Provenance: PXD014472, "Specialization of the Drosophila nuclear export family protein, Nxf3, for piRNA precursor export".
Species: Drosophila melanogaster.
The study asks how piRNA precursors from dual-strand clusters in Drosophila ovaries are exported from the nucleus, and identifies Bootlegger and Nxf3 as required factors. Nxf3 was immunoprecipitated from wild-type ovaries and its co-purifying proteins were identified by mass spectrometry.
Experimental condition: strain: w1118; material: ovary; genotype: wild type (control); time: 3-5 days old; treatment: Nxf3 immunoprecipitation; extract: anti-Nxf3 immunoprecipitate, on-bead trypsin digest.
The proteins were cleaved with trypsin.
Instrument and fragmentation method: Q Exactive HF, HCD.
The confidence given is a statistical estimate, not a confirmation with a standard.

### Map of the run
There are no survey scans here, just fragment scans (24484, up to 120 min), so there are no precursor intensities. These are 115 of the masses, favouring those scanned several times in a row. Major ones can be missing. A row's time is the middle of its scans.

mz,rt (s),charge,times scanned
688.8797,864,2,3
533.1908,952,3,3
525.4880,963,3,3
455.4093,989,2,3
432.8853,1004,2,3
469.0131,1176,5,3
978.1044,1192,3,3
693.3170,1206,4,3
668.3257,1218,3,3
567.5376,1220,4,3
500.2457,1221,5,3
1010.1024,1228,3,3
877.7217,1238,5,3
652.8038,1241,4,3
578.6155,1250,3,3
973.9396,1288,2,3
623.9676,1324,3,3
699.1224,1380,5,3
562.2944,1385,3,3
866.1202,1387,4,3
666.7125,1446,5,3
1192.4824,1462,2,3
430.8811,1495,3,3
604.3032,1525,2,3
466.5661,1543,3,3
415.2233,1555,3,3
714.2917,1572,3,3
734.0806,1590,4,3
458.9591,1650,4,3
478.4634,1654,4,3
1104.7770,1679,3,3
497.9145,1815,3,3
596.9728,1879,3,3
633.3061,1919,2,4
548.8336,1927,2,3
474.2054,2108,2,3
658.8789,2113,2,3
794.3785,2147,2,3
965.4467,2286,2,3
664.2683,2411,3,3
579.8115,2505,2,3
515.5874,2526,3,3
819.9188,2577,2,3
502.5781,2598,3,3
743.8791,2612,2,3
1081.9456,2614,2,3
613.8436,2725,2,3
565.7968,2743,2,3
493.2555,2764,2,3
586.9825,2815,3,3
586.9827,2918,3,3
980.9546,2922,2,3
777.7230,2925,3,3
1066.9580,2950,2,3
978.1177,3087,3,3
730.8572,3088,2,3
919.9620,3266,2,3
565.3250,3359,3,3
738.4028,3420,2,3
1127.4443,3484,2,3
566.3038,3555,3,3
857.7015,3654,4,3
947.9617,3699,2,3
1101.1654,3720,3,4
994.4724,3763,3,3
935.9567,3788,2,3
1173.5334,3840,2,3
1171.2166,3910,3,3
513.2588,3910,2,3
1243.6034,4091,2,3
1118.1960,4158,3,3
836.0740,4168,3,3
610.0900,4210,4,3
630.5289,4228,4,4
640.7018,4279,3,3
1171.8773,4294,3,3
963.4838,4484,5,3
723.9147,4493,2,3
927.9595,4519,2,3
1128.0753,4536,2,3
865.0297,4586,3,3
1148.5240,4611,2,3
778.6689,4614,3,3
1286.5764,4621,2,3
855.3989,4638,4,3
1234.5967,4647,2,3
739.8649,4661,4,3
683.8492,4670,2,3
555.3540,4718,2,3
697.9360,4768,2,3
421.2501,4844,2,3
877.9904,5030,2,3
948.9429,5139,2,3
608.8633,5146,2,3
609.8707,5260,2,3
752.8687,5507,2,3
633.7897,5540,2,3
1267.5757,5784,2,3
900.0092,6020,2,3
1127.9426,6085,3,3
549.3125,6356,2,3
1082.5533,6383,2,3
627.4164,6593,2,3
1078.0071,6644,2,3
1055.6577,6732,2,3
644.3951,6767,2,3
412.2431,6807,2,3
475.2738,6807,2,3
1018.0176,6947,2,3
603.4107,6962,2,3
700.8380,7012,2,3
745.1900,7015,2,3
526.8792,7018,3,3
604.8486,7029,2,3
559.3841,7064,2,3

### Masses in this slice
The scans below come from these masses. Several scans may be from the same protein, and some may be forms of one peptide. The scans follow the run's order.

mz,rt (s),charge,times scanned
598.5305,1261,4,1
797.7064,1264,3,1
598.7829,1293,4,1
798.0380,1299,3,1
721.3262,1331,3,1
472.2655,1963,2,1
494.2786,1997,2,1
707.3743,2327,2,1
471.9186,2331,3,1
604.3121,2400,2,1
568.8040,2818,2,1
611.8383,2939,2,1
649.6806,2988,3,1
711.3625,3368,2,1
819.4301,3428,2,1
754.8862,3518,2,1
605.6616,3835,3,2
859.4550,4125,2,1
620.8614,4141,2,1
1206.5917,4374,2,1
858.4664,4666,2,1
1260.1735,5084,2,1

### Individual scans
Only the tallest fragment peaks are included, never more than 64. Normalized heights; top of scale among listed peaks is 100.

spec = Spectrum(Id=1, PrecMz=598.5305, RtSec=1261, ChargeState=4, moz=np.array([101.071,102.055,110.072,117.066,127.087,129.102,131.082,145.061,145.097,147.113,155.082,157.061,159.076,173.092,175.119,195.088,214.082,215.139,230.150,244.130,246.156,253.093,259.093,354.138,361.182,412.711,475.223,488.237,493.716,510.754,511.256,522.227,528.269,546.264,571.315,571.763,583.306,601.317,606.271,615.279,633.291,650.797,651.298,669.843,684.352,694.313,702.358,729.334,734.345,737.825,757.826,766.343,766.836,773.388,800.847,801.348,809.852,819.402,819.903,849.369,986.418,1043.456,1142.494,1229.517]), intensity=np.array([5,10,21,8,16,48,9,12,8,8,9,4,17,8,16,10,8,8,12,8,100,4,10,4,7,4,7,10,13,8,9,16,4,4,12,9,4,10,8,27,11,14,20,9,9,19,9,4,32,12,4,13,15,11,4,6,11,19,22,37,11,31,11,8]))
Interpretation: TKEELTASGSSASVGHDTSANDAR (confidence 0.99)
From: Tubulin alpha-4 chain (alphaTub67C, P06606)
Ions assigned: 175.119 (y1+), 246.156 (y2+), 361.182 (y3+), 475.223 (y4+), 546.264 (y5+), 633.291 (y6+), 734.345 (y7+), 849.369 (y8+), 986.418 (y9+), 493.716 (y9++), 1043.456 (y10+), 522.227 (y10++), 571.763 (y11++), 615.279 (y12++), 650.797 (y13++), 694.313 (y14++), 737.825 (y15++), 766.343 (y16++), 809.852 (y17++), 230.150 (b2+), 488.237 (b4+), 601.317 (b5+), 702.358 (b6+), 606.271 (y12-H2O++), 757.826 (y16-NH3++), 800.847 (y17-H2O++), 801.348 (y17-NH3++), 583.306 (b5-H2O+), 684.352 (b6-H2O+), 117.066 (int. SG-CO), 131.082 (int. AS-CO), 145.061 (int. SG), 145.097 (int. TA-CO), 155.082 (int. TA-H2O), 159.076 (int. AS), 173.092 (int. TA), 195.088 (int. GH), 215.139 (int. LT), 244.130 (int. SVG), 253.093 (int. HD), 259.093 (int. EE), 354.138 (int. HDT), 102.055 (imm E), 110.072 (imm H), 651.298 (y13++ isotope)

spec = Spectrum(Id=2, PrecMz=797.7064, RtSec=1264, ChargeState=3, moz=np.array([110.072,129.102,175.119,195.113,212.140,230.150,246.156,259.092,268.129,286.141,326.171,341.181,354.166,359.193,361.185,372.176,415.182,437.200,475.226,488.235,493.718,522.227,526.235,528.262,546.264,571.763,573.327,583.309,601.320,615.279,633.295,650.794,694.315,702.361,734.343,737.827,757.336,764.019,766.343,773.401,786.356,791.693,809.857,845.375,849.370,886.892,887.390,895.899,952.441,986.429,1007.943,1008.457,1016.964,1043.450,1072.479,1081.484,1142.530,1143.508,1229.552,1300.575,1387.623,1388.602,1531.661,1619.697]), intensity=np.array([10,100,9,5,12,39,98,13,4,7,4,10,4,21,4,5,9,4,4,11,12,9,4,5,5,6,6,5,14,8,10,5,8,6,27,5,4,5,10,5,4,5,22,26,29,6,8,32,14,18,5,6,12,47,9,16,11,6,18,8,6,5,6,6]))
The same neutral mass as scan 1, in a different charge state and at about the same time. Recurring here: scan 1's y10++, y11++, y12++, y13++, y14++, y15++, y16++ and y17++.
Interpretation: TKEELTASGSSASVGHDTSANDAR (confidence 0.99)
From: Tubulin alpha-4 chain (alphaTub67C, P06606)
Ions assigned: 175.119 (y1+), 246.156 (y2+), 361.185 (y3+), 475.226 (y4+), 546.264 (y5+), 633.295 (y6+), 734.343 (y7+), 849.370 (y8+), 986.429 (y9+), 493.718 (y9++), 1043.450 (y10+), 522.227 (y10++), 571.763 (y11++), 1229.552 (y12+), 615.279 (y12++), 650.794 (y13++), 1387.623 (y14+), 694.315 (y14++), 737.827 (y15++), 1531.661 (y16+), 766.343 (y16++), 809.857 (y17++), 845.375 (y18++), 895.899 (y19++), 952.441 (y20++), 1016.964 (y21++), 1081.484 (y22++), 764.019 (y23+++), 230.150 (b2+), 359.193 (b3+), 488.235 (b4+), 601.320 (b5+), 702.361 (b6+), 773.401 (b7+), 757.336 (y16-H2O++), 886.892 (y19-H2O++), 887.390 (y19-NH3++), 1008.457 (y21-NH3++), 1072.479 (y22-H2O++), 212.140 (b2-H2O+), 341.181 (b3-H2O+), 583.309 (b5-H2O+), 573.327 (a5+), 259.092 (int. EE), 354.166 (int. EEL-H2O), 372.176 (int. EEL), 110.072 (imm H)

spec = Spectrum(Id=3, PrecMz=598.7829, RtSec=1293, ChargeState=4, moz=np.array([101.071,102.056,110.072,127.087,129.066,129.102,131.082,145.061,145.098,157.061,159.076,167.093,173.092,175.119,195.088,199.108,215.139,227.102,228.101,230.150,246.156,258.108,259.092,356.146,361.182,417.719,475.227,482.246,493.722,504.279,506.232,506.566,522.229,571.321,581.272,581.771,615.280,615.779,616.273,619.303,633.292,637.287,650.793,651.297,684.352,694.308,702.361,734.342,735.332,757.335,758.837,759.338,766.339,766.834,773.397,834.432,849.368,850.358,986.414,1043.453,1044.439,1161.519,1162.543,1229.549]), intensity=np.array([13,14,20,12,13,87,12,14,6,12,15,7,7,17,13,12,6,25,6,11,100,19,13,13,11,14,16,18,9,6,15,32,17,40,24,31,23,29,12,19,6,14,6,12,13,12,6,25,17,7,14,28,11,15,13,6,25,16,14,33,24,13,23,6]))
Interpretation: TKEELTASGSSASVGHDTSANDAR at M+1 (confidence 0.99)
From: Tubulin alpha-4 chain (alphaTub67C, P06606)
Ions assigned: 175.119 (y1+), 246.156 (y2+), 361.182 (y3+), 475.227 (y4+), 633.292 (y6+), 734.342 (y7+), 849.368 (y8+), 986.414 (y9+), 493.722 (y9++), 1043.453 (y10+), 522.229 (y10++), 1229.549 (y12+), 615.280 (y12++), 650.793 (y13++), 694.308 (y14++), 766.339 (y16++), 230.150 (b2+), 702.361 (b6+), 773.397 (b7+), 1162.543 (b12+), 616.273 (y6-NH3+), 757.335 (y16-H2O++), 684.352 (b6-H2O+), 102.056 (imm E), 110.072 (imm H), 615.779 (y12++ isotope), 651.297 (y13++ isotope), 766.834 (y16++ isotope)

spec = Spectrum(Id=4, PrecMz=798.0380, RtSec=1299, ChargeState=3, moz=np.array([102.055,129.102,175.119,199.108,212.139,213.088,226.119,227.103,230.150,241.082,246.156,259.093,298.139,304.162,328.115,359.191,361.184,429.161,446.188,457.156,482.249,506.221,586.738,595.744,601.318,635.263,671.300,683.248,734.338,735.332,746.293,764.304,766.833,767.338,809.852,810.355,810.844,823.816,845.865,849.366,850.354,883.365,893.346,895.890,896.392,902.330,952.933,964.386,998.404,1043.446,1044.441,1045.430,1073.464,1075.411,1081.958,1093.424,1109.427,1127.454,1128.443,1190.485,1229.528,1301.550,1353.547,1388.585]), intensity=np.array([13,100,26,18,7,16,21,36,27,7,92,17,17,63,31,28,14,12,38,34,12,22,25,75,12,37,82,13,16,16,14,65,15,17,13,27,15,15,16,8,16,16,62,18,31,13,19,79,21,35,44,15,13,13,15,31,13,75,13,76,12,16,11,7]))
Against scan 2, the neutral mass is about 0.99 Da heavier. Recurring here: scan 2's b2+, b3+, b5+, y1+, y2+ and y3+. Shifted by that mass, divided by the ion's charge: that scan's y7+ to 735.332, y8+ to 850.354, y10+ to 1044.441, y16++ to 766.833, y17++ to 810.355.
Interpretation: TKEELTASGSSASVGHDTSAN(+0.98)DAR (confidence 0.90)
From: Tubulin alpha-4 chain (alphaTub67C, P06606)
Ions assigned: 175.119 (y1+), 246.156 (y2+), 361.184 (y3+), 735.332 (y7+), 850.354 (y8+), 1044.441 (y10+), 1388.585 (y14+), 766.833 (y16++), 810.355 (y17++), 845.865 (y18++), 896.392 (y19++), 952.933 (y20++), 1081.958 (y22++), 230.150 (b2+), 359.191 (b3+), 601.318 (b5+), 1073.464 (y22-NH3++), 212.139 (b2-H2O+), 102.055 (imm E), 767.338 (y16++ isotope)

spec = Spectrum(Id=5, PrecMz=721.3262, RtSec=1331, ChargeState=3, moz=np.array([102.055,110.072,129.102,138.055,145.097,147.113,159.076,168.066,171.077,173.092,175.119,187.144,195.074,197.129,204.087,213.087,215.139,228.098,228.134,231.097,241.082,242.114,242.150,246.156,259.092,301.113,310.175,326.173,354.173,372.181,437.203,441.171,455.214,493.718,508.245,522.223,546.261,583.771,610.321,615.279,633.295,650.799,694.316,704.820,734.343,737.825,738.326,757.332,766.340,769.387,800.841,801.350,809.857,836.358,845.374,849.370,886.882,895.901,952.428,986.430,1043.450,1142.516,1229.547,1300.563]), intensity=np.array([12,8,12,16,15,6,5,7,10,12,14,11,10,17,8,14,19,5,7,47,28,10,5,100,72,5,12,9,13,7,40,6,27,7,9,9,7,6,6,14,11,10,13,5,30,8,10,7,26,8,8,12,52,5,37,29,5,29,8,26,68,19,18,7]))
Relative to scan 1, this peptide measures about 229.14 Da lighter. The peaks in common include that scan's y10+, y10++, y12++, y13++, y14++, y15++, y16++ and y17++.
Interpretation: EELTASGSSASVGHDTSANDAR (confidence 0.99)
From: Tubulin alpha-4 chain (alphaTub67C, P06606)
Ions assigned: 175.119 (y1+), 246.156 (y2+), 546.261 (y5+), 633.295 (y6+), 734.343 (y7+), 849.370 (y8+), 986.430 (y9+), 493.718 (y9++), 1043.450 (y10+), 522.223 (y10++), 1142.516 (y11+), 1229.547 (y12+), 615.279 (y12++), 650.799 (y13++), 694.316 (y14++), 737.825 (y15++), 766.340 (y16++), 809.857 (y17++), 845.374 (y18++), 895.901 (y19++), 259.092 (b2+), 801.350 (y17-NH3++), 241.082 (b2-H2O+), 455.214 (b4-H2O+), 757.332 (b8-H2O+), 102.055 (a1+), 231.097 (a2+), 145.097 (int. TA-CO), 159.076 (int. AS), 173.092 (int. TA), 187.144 (int. LT-CO), 197.129 (int. LT-H2O), 215.139 (int. LT), 301.113 (int. AND), 441.171 (int. HDTS), 110.072 (imm H), 738.326 (y15++ isotope)

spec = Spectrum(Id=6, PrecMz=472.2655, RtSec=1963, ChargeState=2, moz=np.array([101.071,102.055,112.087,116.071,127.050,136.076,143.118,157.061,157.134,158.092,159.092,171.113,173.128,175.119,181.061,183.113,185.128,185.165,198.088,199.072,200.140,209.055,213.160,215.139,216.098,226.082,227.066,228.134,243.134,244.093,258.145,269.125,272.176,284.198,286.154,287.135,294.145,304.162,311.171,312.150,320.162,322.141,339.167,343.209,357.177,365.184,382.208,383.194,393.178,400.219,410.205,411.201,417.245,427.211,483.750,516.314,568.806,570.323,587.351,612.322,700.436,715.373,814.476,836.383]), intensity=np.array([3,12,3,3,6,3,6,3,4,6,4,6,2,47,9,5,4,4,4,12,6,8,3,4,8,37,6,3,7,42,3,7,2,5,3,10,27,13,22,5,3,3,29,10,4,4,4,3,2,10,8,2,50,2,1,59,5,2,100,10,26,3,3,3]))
Interpretation: ENIAVLER (confidence 0.99)
From: Tubulin alpha-4 chain (alphaTub67C, P06606)
Ions assigned: 175.119 (y1+), 304.162 (y2+), 417.245 (y3+), 516.314 (y4+), 587.351 (y5+), 700.436 (y6+), 814.476 (y7+), 244.093 (b2+), 357.177 (b3+), 158.092 (y1-NH3+), 286.154 (y2-H2O+), 287.135 (y2-NH3+), 400.219 (y3-NH3+), 570.323 (y5-NH3+), 226.082 (b2-H2O+), 227.066 (b2-NH3+), 339.167 (b3-H2O+), 410.205 (b4-H2O+), 102.055 (a1+), 216.098 (a2+), 143.118 (int. AV-CO), 157.134 (int. IA-CO), 171.113 (int. AV), 185.128 (int. IA), 185.165 (int. VL-CO), 200.140 (int. NI-CO), 213.160 (int. VL), 215.139 (int. LE-CO), 228.134 (int. NI), 243.134 (int. LE), 284.198 (int. IAV), 112.087 (imm R-NH3)

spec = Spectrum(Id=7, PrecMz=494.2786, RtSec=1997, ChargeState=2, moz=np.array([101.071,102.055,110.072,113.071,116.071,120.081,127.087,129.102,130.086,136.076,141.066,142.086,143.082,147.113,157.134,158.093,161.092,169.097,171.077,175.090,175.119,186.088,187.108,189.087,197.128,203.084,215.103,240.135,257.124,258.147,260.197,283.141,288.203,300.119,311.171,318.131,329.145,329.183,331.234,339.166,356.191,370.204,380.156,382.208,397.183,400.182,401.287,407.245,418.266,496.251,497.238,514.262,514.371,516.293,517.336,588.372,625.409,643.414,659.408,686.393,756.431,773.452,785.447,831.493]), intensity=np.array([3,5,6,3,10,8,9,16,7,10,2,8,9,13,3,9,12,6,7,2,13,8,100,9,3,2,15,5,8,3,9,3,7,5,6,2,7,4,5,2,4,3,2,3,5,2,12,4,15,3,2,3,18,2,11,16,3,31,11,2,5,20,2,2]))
Interpretation: DVNAAVSAIK (confidence 0.99)
From: Tubulin alpha-4 chain (alphaTub67C, P06606)
Ions assigned: 147.113 (y1+), 260.197 (y2+), 331.234 (y3+), 418.266 (y4+), 517.336 (y5+), 588.372 (y6+), 659.408 (y7+), 773.452 (y8+), 215.103 (b2+), 329.145 (b3+), 400.182 (b4+), 129.102 (y1-H2O+), 130.086 (y1-NH3+), 756.431 (y8-NH3+), 187.108 (a2+), 143.082 (int. AA), 158.093 (int. NA-CO), 186.088 (int. NA), 240.135 (int. AVS-H2O), 257.124 (int. NAA), 258.147 (int. AVS), 329.183 (int. AAVS), 356.191 (int. VNAA)

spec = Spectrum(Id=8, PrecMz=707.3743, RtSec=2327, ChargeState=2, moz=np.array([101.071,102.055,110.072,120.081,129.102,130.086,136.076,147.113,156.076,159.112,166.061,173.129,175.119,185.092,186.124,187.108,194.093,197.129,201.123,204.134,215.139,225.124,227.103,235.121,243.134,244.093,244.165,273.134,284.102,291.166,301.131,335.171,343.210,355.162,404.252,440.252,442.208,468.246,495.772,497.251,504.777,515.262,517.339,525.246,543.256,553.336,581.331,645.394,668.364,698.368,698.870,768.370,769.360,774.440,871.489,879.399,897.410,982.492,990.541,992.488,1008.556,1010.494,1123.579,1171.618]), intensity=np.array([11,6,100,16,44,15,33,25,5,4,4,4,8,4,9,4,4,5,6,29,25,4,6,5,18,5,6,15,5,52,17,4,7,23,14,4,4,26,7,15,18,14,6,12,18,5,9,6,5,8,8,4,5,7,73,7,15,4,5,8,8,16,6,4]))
Interpretation: ELYHPEQLISGK (confidence 0.99)
From: Tubulin alpha-4 chain (alphaTub67C, P06606)
Ions assigned: 147.113 (y1+), 204.134 (y2+), 291.166 (y3+), 404.252 (y4+), 517.339 (y5+), 645.394 (y6+), 774.440 (y7+), 871.489 (y8+), 1008.556 (y9+), 504.777 (y9++), 1171.618 (y10+), 243.134 (b2+), 543.256 (b4+), 769.360 (b6+), 897.410 (b7+), 1010.494 (b8+), 1123.579 (b9+), 129.102 (y1-H2O+), 130.086 (y1-NH3+), 186.124 (y2-H2O+), 187.108 (y2-NH3+), 990.541 (y9-H2O+), 495.772 (y9-H2O++), 225.124 (b2-H2O+), 525.246 (b4-H2O+), 879.399 (b7-H2O+), 992.488 (b8-H2O+), 102.055 (a1+), 215.139 (a2+), 515.262 (a4+), 698.368 (precursor-H2O++), 173.129 (int. IS-CO), 201.123 (int. IS), 227.103 (int. PE), 235.121 (int. HP), 273.134 (int. YH-CO), 301.131 (int. YH), 355.162 (int. PEQ), 468.246 (int. PEQL), 581.331 (int. PEQLI), 668.364 (int. PEQLIS), 101.071 (imm Q), 110.072 (imm H), 136.076 (imm Y), 698.870 (precursor-H2O++ isotope)

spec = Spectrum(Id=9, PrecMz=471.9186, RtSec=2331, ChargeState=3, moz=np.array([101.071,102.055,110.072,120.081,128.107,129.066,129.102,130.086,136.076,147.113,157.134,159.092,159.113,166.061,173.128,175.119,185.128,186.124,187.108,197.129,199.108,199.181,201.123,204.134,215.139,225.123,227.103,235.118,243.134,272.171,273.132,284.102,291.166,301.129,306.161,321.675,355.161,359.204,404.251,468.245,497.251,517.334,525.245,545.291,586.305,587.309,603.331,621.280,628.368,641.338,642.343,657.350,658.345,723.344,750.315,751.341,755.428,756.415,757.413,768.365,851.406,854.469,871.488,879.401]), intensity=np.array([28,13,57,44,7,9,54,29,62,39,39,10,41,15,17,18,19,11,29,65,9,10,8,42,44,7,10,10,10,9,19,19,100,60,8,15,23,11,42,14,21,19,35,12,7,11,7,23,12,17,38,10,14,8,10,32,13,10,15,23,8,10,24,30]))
The same neutral mass as scan 8, at another charge and at about the same time. The peaks in common include that scan's b2+, y1+, y2+, y3+, y4+, y5+ and y8+.
Interpretation: ELYHPEQLISGK (confidence 0.99)
From: Tubulin alpha-4 chain (alphaTub67C, P06606)
Ions assigned: 147.113 (y1+), 204.134 (y2+), 291.166 (y3+), 404.251 (y4+), 517.334 (y5+), 871.488 (y8+), 586.305 (y10++), 243.134 (b2+), 129.102 (y1-H2O+), 130.086 (y1-NH3+), 186.124 (y2-H2O+), 187.108 (y2-NH3+), 628.368 (y6-NH3+), 757.413 (y7-NH3+), 854.469 (y8-NH3+), 225.123 (b2-H2O+), 525.245 (b4-H2O+), 751.341 (b6-H2O+), 879.401 (b7-H2O+), 102.055 (a1+), 215.139 (a2+), 173.128 (int. IS-CO), 199.108 (int. PE-CO), 201.123 (int. IS), 227.103 (int. PE), 235.118 (int. HP), 273.132 (int. YH-CO), 301.129 (int. YH), 355.161 (int. PEQ), 468.245 (int. PEQL), 101.071 (imm Q), 110.072 (imm H), 136.076 (imm Y)

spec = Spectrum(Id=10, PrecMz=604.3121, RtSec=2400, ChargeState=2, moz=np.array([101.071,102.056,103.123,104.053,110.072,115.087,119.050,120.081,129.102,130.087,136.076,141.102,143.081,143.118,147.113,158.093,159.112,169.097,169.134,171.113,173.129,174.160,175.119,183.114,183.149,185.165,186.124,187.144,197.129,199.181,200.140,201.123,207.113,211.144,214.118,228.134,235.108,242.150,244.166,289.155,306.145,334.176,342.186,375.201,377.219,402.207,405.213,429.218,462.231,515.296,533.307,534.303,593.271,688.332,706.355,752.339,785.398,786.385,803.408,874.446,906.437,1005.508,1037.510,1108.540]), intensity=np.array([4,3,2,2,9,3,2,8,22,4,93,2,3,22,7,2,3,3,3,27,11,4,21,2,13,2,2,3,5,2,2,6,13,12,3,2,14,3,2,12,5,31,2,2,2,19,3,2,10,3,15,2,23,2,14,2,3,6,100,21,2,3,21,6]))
Interpretation: VAYAPLMSAER (confidence 0.99)
From: Tubulin alpha-4 chain (alphaTub67C, P06606)
Ions assigned: 175.119 (y1+), 375.201 (y3+), 462.231 (y4+), 593.271 (y5+), 706.355 (y6+), 803.408 (y7+), 402.207 (y7++), 874.446 (y8+), 1037.510 (y9+), 1108.540 (y10+), 171.113 (b2+), 334.176 (b3+), 405.213 (b4+), 158.093 (y1-NH3+), 785.398 (y7-H2O+), 786.385 (y7-NH3+), 143.118 (a2+), 377.219 (a4+), 141.102 (int. AP-CO), 169.097 (int. AP), 183.149 (int. PL-CO), 207.113 (int. AY-CO), 211.144 (int. PL), 235.108 (int. AY), 306.145 (int. AYA), 342.186 (int. PLM), 429.218 (int. PLMS), 102.056 (imm E), 104.053 (imm M), 136.076 (imm Y)

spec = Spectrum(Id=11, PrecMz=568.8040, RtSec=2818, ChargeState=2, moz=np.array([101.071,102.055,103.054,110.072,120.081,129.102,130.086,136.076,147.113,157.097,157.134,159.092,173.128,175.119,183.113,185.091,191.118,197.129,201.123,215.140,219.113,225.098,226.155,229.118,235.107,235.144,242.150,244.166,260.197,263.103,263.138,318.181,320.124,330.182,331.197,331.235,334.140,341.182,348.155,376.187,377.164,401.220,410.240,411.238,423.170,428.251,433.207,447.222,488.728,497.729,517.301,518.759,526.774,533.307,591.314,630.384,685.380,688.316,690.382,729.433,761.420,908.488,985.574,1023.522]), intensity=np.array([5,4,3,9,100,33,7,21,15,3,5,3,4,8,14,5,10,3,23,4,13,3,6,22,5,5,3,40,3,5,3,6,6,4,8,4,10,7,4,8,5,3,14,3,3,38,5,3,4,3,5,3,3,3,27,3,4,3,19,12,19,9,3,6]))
Interpretation: LDFAVYPSPK (confidence 0.99)
From: Tubulin alpha-4 chain (alphaTub67C, P06606)
Ions assigned: 147.113 (y1+), 244.166 (y2+), 331.197 (y3+), 428.251 (y4+), 591.314 (y5+), 690.382 (y6+), 761.420 (y7+), 908.488 (y8+), 1023.522 (y9+), 229.118 (b2+), 376.187 (b3+), 447.222 (b4+), 129.102 (y1-H2O+), 130.086 (y1-NH3+), 226.155 (y2-H2O+), 410.240 (y4-H2O+), 201.123 (a2+), 157.097 (int. PS-CO), 185.091 (int. PS), 191.118 (int. FA-CO), 219.113 (int. FA), 235.107 (int. DF-CO), 235.144 (int. VY-CO), 263.103 (int. DF), 263.138 (int. VY), 318.181 (int. FAV), 334.140 (int. DFA), 348.155 (int. YPS), 433.207 (int. DFAV), 120.081 (imm F), 136.076 (imm Y)

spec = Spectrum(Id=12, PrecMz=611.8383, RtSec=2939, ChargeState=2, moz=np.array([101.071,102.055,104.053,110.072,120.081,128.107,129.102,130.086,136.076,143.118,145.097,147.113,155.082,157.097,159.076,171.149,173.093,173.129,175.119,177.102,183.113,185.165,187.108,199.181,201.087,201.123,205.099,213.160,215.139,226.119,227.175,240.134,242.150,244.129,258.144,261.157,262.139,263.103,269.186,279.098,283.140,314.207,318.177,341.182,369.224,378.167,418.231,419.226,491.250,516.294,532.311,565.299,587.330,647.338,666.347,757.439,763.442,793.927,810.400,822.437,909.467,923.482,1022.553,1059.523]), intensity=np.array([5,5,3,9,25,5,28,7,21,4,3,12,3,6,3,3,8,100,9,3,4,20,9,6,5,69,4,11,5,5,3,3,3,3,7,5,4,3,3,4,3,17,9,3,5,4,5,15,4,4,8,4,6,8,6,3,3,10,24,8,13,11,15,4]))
Interpretation: SILVYDITGNK (confidence 0.99)
From: MIP01420p (yellow-g-RA, D0IQ95)
Ions assigned: 147.113 (y1+), 261.157 (y2+), 318.177 (y3+), 419.226 (y4+), 532.311 (y5+), 647.338 (y6+), 810.400 (y7+), 909.467 (y8+), 1022.553 (y9+), 201.123 (b2+), 314.207 (b3+), 129.102 (y1-H2O+), 130.086 (y1-NH3+), 244.129 (y2-NH3+), 258.144 (y5-NH3++), 183.113 (b2-H2O+), 173.129 (a2+), 159.076 (int. TG), 185.165 (int. LV-CO), 199.181 (int. IL-CO), 213.160 (int. LV), 215.139 (int. IT), 227.175 (int. IL), 279.098 (int. YD), 378.167 (int. VYD), 491.250 (int. LVYD), 136.076 (imm Y)

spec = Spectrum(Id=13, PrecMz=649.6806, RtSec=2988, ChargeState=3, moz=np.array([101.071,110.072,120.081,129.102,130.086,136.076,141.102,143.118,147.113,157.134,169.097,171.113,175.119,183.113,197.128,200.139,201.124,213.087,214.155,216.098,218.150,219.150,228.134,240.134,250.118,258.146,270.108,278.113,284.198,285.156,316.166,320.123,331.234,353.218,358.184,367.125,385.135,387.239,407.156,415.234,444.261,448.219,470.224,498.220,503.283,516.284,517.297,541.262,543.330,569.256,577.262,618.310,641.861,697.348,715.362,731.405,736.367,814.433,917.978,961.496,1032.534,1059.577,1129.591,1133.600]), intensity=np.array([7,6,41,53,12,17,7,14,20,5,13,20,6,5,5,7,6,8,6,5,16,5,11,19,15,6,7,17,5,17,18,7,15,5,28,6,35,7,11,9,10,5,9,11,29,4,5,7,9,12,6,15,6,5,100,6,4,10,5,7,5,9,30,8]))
Interpretation: IGINYEKPAFVPDGDLAK (confidence 0.99)
From: Tubulin alpha-4 chain (alphaTub67C, P06606)
Ions assigned: 147.113 (y1+), 218.150 (y2+), 331.234 (y3+), 503.283 (y5+), 618.310 (y6+), 715.362 (y7+), 358.184 (y7++), 814.433 (y8+), 961.496 (y9+), 1032.534 (y10+), 1129.591 (y11+), 171.113 (b2+), 284.198 (b3+), 1133.600 (b10+), 129.102 (y1-H2O+), 130.086 (y1-NH3+), 200.139 (y2-H2O+), 201.124 (y2-NH3+), 697.348 (y7-H2O+), 143.118 (a2+), 141.102 (int. PA-CO), 169.097 (int. PA), 197.128 (int. VP), 213.087 (int. PD), 228.134 (int. IN), 240.134 (int. EK-H2O), 250.118 (int. NY-CO), 258.146 (int. EK), 270.108 (int. PDG), 278.113 (int. NY), 285.156 (int. GIN), 316.166 (int. PAF), 385.135 (int. PDGD), 407.156 (int. NYE), 415.234 (int. PAFV), 444.261 (int. KPAF), 448.219 (int. GINY), 498.220 (int. PDGDL), 569.256 (int. PDGDLA), 120.081 (imm F), 136.076 (imm Y)

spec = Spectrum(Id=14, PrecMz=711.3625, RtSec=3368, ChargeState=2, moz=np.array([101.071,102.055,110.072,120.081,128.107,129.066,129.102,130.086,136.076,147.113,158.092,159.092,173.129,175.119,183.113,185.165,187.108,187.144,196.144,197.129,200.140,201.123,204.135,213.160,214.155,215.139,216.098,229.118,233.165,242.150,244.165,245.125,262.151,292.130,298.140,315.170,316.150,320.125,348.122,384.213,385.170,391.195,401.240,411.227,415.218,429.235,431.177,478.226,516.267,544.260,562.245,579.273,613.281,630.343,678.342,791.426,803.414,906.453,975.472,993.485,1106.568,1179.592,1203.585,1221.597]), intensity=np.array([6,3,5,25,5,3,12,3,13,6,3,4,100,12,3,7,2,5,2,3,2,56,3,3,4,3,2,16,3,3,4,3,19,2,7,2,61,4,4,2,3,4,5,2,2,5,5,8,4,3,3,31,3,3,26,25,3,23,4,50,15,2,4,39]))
Interpretation: SIDLSDLVTSESR (confidence 0.99)
From: MIP01420p (yellow-g-RA, D0IQ95)
Ions assigned: 175.119 (y1+), 262.151 (y2+), 391.195 (y3+), 478.226 (y4+), 579.273 (y5+), 678.342 (y6+), 791.426 (y7+), 906.453 (y8+), 993.485 (y9+), 1106.568 (y10+), 1221.597 (y11+), 201.123 (b2+), 316.150 (b3+), 429.235 (b4+), 516.267 (b5+), 158.092 (y1-NH3+), 245.125 (y2-NH3+), 562.245 (y5-NH3+), 975.472 (y9-H2O+), 1203.585 (y11-H2O+), 183.113 (b2-H2O+), 298.140 (b3-H2O+), 411.227 (b4-H2O+), 613.281 (b6-H2O+), 173.129 (a2+), 401.240 (a4+), 185.165 (int. LV-CO), 213.160 (int. LV), 229.118 (int. ID), 415.218 (int. SDLV), 431.177 (int. DLSD), 102.055 (imm E)

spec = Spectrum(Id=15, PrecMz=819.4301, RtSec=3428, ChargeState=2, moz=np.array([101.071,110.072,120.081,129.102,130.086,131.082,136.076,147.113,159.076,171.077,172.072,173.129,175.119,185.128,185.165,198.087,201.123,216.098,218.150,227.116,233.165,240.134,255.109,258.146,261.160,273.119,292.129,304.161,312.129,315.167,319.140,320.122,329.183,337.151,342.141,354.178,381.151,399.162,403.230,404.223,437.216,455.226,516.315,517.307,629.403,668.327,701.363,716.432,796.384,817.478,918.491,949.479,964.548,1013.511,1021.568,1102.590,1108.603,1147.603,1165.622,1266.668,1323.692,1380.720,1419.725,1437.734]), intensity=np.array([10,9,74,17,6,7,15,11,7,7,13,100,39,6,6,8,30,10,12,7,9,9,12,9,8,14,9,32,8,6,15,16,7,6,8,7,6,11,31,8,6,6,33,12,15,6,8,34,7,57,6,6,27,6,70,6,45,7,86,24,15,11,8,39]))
Interpretation: SLGGGTGSGFTSLLVER (confidence 0.99)
From: Tubulin alpha-4 chain (alphaTub67C, P06606)
Ions assigned: 175.119 (y1+), 304.161 (y2+), 403.230 (y3+), 516.315 (y4+), 629.403 (y5+), 716.432 (y6+), 817.478 (y7+), 964.548 (y8+), 1021.568 (y9+), 1108.603 (y10+), 1165.622 (y11+), 1266.668 (y12+), 1323.692 (y13+), 1380.720 (y14+), 1437.734 (y15+), 201.123 (b2+), 258.146 (b3+), 315.167 (b4+), 1147.603 (y11-H2O+), 1419.725 (y15-H2O+), 240.134 (b3-H2O+), 354.178 (b5-H2O+), 455.226 (b6-H2O+), 173.129 (a2+), 131.082 (int. GT-CO), 159.076 (int. GT), 172.072 (int. GGG), 198.087 (int. GGT-H2O), 216.098 (int. GGT), 273.119 (int. GGGT), 292.129 (int. SGF), 120.081 (imm F)

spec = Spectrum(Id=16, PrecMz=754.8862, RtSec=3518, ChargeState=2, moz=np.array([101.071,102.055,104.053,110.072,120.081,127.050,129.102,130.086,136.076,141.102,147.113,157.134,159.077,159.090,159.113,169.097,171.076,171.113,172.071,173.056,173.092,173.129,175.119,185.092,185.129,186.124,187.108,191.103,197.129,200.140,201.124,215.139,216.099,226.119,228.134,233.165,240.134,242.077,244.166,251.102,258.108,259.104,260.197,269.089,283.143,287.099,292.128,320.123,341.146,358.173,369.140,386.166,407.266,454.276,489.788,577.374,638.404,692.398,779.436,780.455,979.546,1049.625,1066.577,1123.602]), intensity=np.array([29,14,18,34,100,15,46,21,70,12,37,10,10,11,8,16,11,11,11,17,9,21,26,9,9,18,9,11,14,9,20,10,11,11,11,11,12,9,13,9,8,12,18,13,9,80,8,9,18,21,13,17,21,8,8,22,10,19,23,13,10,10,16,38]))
Interpretation: N(+0.98)GNVGSSLSN(+0.98)GIFLK (confidence 0.85) / NGN(+0.98)VGSSLSN(+0.98)GIFLK (confidence 0.10)
The fragments leave the site open.
From: Nuclear pore complex protein Nup154 (Nup154, Q9V463)
Ions assigned (first sequence): 147.113 (y1+), 260.197 (y2+), 407.266 (y3+), 577.374 (y5+), 692.398 (y6+), 779.436 (y7+), 979.546 (y9+), 1066.577 (y10+), 1123.602 (y11+), 173.056 (b2+), 287.099 (b3+), 386.166 (b4+), 129.102 (y1-H2O+), 130.086 (y1-NH3+), 269.089 (b3-H2O+), 369.140 (b4-NH3+), 259.104 (a3+), 358.173 (a4+), 171.113 (int. GI), 172.071 (int. GN), 173.129 (int. SL-CO), 201.124 (int. SL), 120.081 (imm F)

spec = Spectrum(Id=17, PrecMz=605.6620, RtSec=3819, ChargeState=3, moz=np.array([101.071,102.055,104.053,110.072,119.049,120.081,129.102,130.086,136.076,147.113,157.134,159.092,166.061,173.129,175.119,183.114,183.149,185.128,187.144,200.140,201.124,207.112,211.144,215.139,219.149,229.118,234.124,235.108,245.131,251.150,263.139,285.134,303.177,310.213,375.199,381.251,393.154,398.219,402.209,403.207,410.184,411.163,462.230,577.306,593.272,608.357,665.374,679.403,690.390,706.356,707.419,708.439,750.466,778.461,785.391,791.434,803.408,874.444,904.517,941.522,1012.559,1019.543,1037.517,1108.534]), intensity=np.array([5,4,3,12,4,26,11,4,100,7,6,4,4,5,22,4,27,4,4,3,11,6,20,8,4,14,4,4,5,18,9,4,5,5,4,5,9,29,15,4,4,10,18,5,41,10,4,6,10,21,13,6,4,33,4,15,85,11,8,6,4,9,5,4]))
Against scan 10, the neutral mass is about 607.35 Da heavier. Recurring here: scan 10's y3+, y4+, y5+, y6+, y7+, y7++, y8+ and y9+. Shifted by that mass: that scan's b2+ to 778.461 (b7+ here), b3+ to 941.522 (b8+ here), b4+ to 1012.559 (b9+ here).
Interpretation: IHFPLVAYAPLMSAER (confidence 0.99)
From: Tubulin alpha-4 chain (alphaTub67C, P06606)
Ions assigned: 175.119 (y1+), 375.199 (y3+), 462.230 (y4+), 593.272 (y5+), 706.356 (y6+), 803.408 (y7+), 402.209 (y7++), 874.444 (y8+), 1037.517 (y9+), 251.150 (b2+), 398.219 (b3+), 608.357 (b5+), 707.419 (b6+), 778.461 (b7+), 941.522 (b8+), 1012.559 (b9+), 785.391 (y7-H2O+), 750.466 (a7+), 183.149 (int. PL-CO), 207.112 (int. AY-CO), 211.144 (int. PL), 235.108 (int. AY), 245.131 (int. FP), 285.134 (int. HF), 310.213 (int. PLV), 381.251 (int. PLVA), 102.055 (imm E), 104.053 (imm M), 110.072 (imm H), 120.081 (imm F), 136.076 (imm Y)

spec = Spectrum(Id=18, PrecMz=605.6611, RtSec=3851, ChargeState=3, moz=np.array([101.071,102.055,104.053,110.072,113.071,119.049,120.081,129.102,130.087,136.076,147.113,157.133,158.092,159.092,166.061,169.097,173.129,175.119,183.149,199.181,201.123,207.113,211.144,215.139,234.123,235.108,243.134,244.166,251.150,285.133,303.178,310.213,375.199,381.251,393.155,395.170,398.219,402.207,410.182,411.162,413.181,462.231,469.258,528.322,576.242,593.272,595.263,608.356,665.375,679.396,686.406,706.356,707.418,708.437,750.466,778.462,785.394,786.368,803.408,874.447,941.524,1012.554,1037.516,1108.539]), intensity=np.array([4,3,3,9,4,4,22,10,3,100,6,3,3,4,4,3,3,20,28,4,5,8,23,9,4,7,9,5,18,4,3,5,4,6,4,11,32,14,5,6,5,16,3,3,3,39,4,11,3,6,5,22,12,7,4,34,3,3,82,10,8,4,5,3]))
The same precursor as scan 17. Shared peaks include scan 17's y3+, y4+, y5+, y6+, y7+, y7++, y8+ and y9+.
Interpretation: IHFPLVAYAPLMSAER (confidence 0.99)
From: Tubulin alpha-4 chain (alphaTub67C, P06606)
Ions assigned: 175.119 (y1+), 375.199 (y3+), 462.231 (y4+), 593.272 (y5+), 706.356 (y6+), 803.408 (y7+), 402.207 (y7++), 874.447 (y8+), 1037.516 (y9+), 1108.539 (y10+), 251.150 (b2+), 398.219 (b3+), 608.356 (b5+), 707.418 (b6+), 778.462 (b7+), 941.524 (b8+), 1012.554 (b9+), 158.092 (y1-NH3+), 576.242 (y5-NH3+), 785.394 (y7-H2O+), 750.466 (a7+), 169.097 (int. AP), 183.149 (int. PL-CO), 207.113 (int. AY-CO), 211.144 (int. PL), 235.108 (int. AY), 285.133 (int. HF), 310.213 (int. PLV), 381.251 (int. PLVA), 102.055 (imm E), 104.053 (imm M), 110.072 (imm H), 120.081 (imm F), 136.076 (imm Y)

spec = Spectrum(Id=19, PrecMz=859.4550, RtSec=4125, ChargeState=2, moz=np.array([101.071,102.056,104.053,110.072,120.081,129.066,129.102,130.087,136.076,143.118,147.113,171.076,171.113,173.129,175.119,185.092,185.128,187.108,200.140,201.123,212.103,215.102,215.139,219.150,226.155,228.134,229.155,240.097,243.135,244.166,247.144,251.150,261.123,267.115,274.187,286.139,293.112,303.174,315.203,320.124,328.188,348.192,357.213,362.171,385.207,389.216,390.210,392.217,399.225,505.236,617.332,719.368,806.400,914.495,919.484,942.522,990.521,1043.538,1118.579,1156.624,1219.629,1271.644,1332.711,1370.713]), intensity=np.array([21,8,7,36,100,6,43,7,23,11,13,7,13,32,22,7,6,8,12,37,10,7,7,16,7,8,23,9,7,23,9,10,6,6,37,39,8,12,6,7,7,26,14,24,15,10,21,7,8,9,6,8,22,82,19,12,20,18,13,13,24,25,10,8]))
Interpretation: SIFVDLEPTVIDDVR (confidence 0.98)
From: Tubulin alpha-4 chain (alphaTub67C, P06606)
Ions assigned: 175.119 (y1+), 274.187 (y2+), 389.216 (y3+), 617.332 (y5+), 914.495 (y8+), 1043.538 (y9+), 1156.624 (y10+), 1271.644 (y11+), 1370.713 (y12+), 201.123 (b2+), 348.192 (b3+), 173.129 (a2+), 328.188 (int. VDL), 362.171 (int. FVD), 102.056 (imm E), 120.081 (imm F)

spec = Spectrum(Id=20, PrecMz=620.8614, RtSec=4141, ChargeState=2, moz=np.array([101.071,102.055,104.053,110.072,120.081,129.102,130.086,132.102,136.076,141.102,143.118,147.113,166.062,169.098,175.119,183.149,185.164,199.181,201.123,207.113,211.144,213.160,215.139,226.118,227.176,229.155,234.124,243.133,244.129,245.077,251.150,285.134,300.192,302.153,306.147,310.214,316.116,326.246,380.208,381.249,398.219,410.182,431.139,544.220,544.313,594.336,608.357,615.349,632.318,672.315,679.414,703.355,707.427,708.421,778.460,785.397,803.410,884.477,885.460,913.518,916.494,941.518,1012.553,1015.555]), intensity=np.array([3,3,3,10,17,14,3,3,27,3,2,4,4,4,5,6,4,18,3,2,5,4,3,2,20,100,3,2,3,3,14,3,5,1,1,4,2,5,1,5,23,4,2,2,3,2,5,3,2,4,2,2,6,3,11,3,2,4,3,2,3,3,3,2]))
Relative to scan 18, the neutral mass is about 574.25 Da lighter. Shared peaks include scan 18's b2+, b3+, b5+, b6+, b7+, b8+ and b9+. Moved by the same mass: that scan's y6+ to 132.102 (y1+ here), y7+ to 229.155 (y2+ here), y8+ to 300.192 (y3+ here).
Interpretation: IHFPLVAYAPL (confidence 0.99)
From: Tubulin alpha-4 chain (alphaTub67C, P06606)
Ions assigned: 132.102 (y1+), 229.155 (y2+), 300.192 (y3+), 251.150 (b2+), 398.219 (b3+), 608.357 (b5+), 707.427 (b6+), 778.460 (b7+), 941.518 (b8+), 1012.553 (b9+), 211.144 (y2-H2O+), 380.208 (b3-H2O+), 141.102 (int. AP-CO), 169.098 (int. AP), 185.164 (int. LV-CO), 213.160 (int. LV), 285.134 (int. HF), 306.147 (int. AYA), 310.214 (int. PLV), 381.249 (int. PLVA), 544.313 (int. PLVAY), 615.349 (int. PLVAYA), 110.072 (imm H), 120.081 (imm F), 136.076 (imm Y)

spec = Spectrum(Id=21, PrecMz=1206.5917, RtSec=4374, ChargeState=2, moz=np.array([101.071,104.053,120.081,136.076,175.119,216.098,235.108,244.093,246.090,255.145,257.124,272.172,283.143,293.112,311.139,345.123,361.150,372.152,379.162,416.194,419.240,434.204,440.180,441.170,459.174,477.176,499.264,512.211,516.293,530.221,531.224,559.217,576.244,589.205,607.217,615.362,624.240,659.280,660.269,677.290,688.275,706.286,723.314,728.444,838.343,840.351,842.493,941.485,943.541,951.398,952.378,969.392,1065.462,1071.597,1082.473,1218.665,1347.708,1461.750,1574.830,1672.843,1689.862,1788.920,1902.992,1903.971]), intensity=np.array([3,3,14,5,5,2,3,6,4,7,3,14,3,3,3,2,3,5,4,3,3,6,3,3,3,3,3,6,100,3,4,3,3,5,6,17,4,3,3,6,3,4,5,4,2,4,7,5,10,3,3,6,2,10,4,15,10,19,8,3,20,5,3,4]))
Interpretation: FSGSMNVDLNEFQTNLVPFPR (confidence 0.99)
From: Tubulin alpha-4 chain (alphaTub67C, P06606)
Ions assigned: 175.119 (y1+), 272.172 (y2+), 419.240 (y3+), 516.293 (y4+), 615.362 (y5+), 728.444 (y6+), 842.493 (y7+), 943.541 (y8+), 1071.597 (y9+), 1218.665 (y10+), 1347.708 (y11+), 1461.750 (y12+), 1574.830 (y13+), 1689.862 (y14+), 1788.920 (y15+), 235.108 (b2+), 379.162 (b4+), 624.240 (b6+), 723.314 (b7+), 838.343 (b8+), 1065.462 (b10+), 255.145 (y2-NH3+), 499.264 (y4-NH3+), 1672.843 (y14-NH3+), 361.150 (b4-H2O+), 607.217 (b6-NH3+), 706.286 (b7-NH3+), 216.098 (int. TN), 244.093 (int. NE), 246.090 (int. MN), 101.071 (imm Q), 104.053 (imm M), 120.081 (imm F)

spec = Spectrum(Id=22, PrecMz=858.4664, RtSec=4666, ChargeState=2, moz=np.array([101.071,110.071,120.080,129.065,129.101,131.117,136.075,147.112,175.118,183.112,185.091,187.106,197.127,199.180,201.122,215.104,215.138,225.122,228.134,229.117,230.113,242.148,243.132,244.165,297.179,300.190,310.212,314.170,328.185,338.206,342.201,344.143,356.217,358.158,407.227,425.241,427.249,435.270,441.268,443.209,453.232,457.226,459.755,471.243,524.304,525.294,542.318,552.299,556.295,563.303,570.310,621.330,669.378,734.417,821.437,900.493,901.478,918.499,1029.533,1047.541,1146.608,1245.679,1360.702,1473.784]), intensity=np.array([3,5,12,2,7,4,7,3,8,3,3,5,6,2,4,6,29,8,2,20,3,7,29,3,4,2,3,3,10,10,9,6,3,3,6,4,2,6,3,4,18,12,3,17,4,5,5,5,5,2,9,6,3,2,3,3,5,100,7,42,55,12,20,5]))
Interpretation: ELLDVVEPSLGEFLR (confidence 0.99)
From: Nuclear pore complex protein Nup154 (Nup154, Q9V463)
Ions assigned: 175.118 (y1+), 435.270 (y3+), 621.330 (y5+), 734.417 (y6+), 918.499 (y8+), 459.755 (y8++), 1047.541 (y9+), 1146.608 (y10+), 1245.679 (y11+), 1360.702 (y12+), 1473.784 (y13+), 243.132 (b2+), 356.217 (b3+), 471.243 (b4+), 570.310 (b5+), 669.378 (b6+), 900.493 (y8-H2O+), 901.478 (y8-NH3+), 1029.533 (y9-H2O+), 225.122 (b2-H2O+), 338.206 (b3-H2O+), 453.232 (b4-H2O+), 552.299 (b5-H2O+), 215.138 (a2+), 542.318 (a5+), 183.112 (int. SL-H2O), 185.091 (int. PS), 201.122 (int. SL), 229.117 (int. LD), 314.170 (int. DVV), 328.185 (int. LDV), 342.201 (int. LLD), 425.241 (int. VVEP), 441.268 (int. LLDV), 443.209 (int. DVVE), 120.080 (imm F)

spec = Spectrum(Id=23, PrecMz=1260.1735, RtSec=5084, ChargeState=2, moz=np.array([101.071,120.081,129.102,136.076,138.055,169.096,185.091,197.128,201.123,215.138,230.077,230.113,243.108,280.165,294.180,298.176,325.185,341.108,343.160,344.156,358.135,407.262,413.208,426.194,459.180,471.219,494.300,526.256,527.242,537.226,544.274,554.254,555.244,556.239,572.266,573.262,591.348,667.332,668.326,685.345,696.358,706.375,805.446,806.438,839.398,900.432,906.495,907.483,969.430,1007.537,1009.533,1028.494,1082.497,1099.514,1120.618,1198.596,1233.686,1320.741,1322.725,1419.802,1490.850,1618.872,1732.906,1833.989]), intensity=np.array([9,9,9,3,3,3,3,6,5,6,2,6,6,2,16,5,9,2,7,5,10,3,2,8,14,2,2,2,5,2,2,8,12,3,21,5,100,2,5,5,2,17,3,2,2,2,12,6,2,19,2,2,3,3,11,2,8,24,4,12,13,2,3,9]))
Interpretation: ITQNDITNQAVSLITTVDPSIFK at M+1 (confidence 0.99)
From: Nuclear pore complex protein Nup154 (Nup154, Q9V463)
Ions assigned: 294.180 (y2+), 407.262 (y3+), 494.300 (y4+), 591.348 (y5+), 706.375 (y6+), 805.446 (y7+), 906.495 (y8+), 1007.537 (y9+), 1120.618 (y10+), 1233.686 (y11+), 1320.741 (y12+), 1419.802 (y13+), 1490.850 (y14+), 1833.989 (y17+), 215.138 (b2+), 572.266 (b5+), 685.345 (b6+), 900.432 (b8+), 1028.494 (b9+), 1198.596 (b11+), 129.102 (y1-H2O+), 197.128 (b2-H2O+), 325.185 (b3-H2O+), 554.254 (b5-H2O+), 555.244 (b5-NH3+), 667.332 (b6-H2O+), 668.326 (b6-NH3+), 1082.497 (b10-NH3+), 544.274 (a5+), 185.091 (int. PS), 201.123 (int. SL), 230.077 (int. ND), 230.113 (int. TQ), 243.108 (int. QN), 280.165 (int. PSI-H2O), 298.176 (int. PSI), 343.160 (int. NDI), 344.156 (int. TQN), 358.135 (int. QND), 459.180 (int. TQND), 471.219 (int. QNDI), 101.071 (imm Q), 120.081 (imm F)

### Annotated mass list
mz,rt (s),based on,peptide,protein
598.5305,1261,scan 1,TKEELTASGSSASVGHDTSANDAR,alphaTub67C
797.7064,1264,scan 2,TKEELTASGSSASVGHDTSANDAR,alphaTub67C
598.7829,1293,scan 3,TKEELTASGSSASVGHDTSANDAR at M+1,alphaTub67C
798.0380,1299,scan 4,TKEELTASGSSASVGHDTSAN(+0.98)DAR,alphaTub67C
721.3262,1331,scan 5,EELTASGSSASVGHDTSANDAR,alphaTub67C
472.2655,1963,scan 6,ENIAVLER,alphaTub67C
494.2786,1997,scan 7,DVNAAVSAIK,alphaTub67C
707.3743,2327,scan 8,ELYHPEQLISGK,alphaTub67C
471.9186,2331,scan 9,ELYHPEQLISGK,alphaTub67C
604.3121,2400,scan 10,VAYAPLMSAER,alphaTub67C
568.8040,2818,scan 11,LDFAVYPSPK,alphaTub67C
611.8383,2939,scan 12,SILVYDITGNK,yellow-g-RA
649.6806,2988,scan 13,IGINYEKPAFVPDGDLAK,alphaTub67C
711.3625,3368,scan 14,SIDLSDLVTSESR,yellow-g-RA
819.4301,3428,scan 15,SLGGGTGSGFTSLLVER,alphaTub67C
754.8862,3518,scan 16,N(+0.98)GNVGSSLSN(+0.98)GIFLK (site uncertain),Nup154
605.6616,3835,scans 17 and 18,IHFPLVAYAPLMSAER,alphaTub67C
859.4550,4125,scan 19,SIFVDLEPTVIDDVR,alphaTub67C
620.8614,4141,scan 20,IHFPLVAYAPL,alphaTub67C
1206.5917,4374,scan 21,FSGSMNVDLNEFQTNLVPFPR,alphaTub67C
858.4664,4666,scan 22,ELLDVVEPSLGEFLR,Nup154
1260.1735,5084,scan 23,ITQNDITNQAVSLITTVDPSIFK at M+1,Nup154

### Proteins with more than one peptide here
- Scans 1, 2, 3, 4, 5, 6, 7, 8, 9, 10, 11, 13, 15, 17, 18, 19, 20 and 21: 13 peptides of Tubulin alpha-4 chain (alphaTub67C, P06606). These scans cover residues 38-61, 76-90, 96-107, 151-167, 178-187, 255-291, 338-347, 364-381 and 434-441 of its 462 residues.
- Scans 12 and 14: 2 peptides of MIP01420p (yellow-g-RA, D0IQ95). These scans cover residues 185-197 and 222-232 of its 393 residues.
- Scans 16, 22 and 23: 3 peptides of Nuclear pore complex protein Nup154 (Nup154, Q9V463). These scans cover residues 296-318, 1030-1044 and 1106-1120 of its 1365 residues.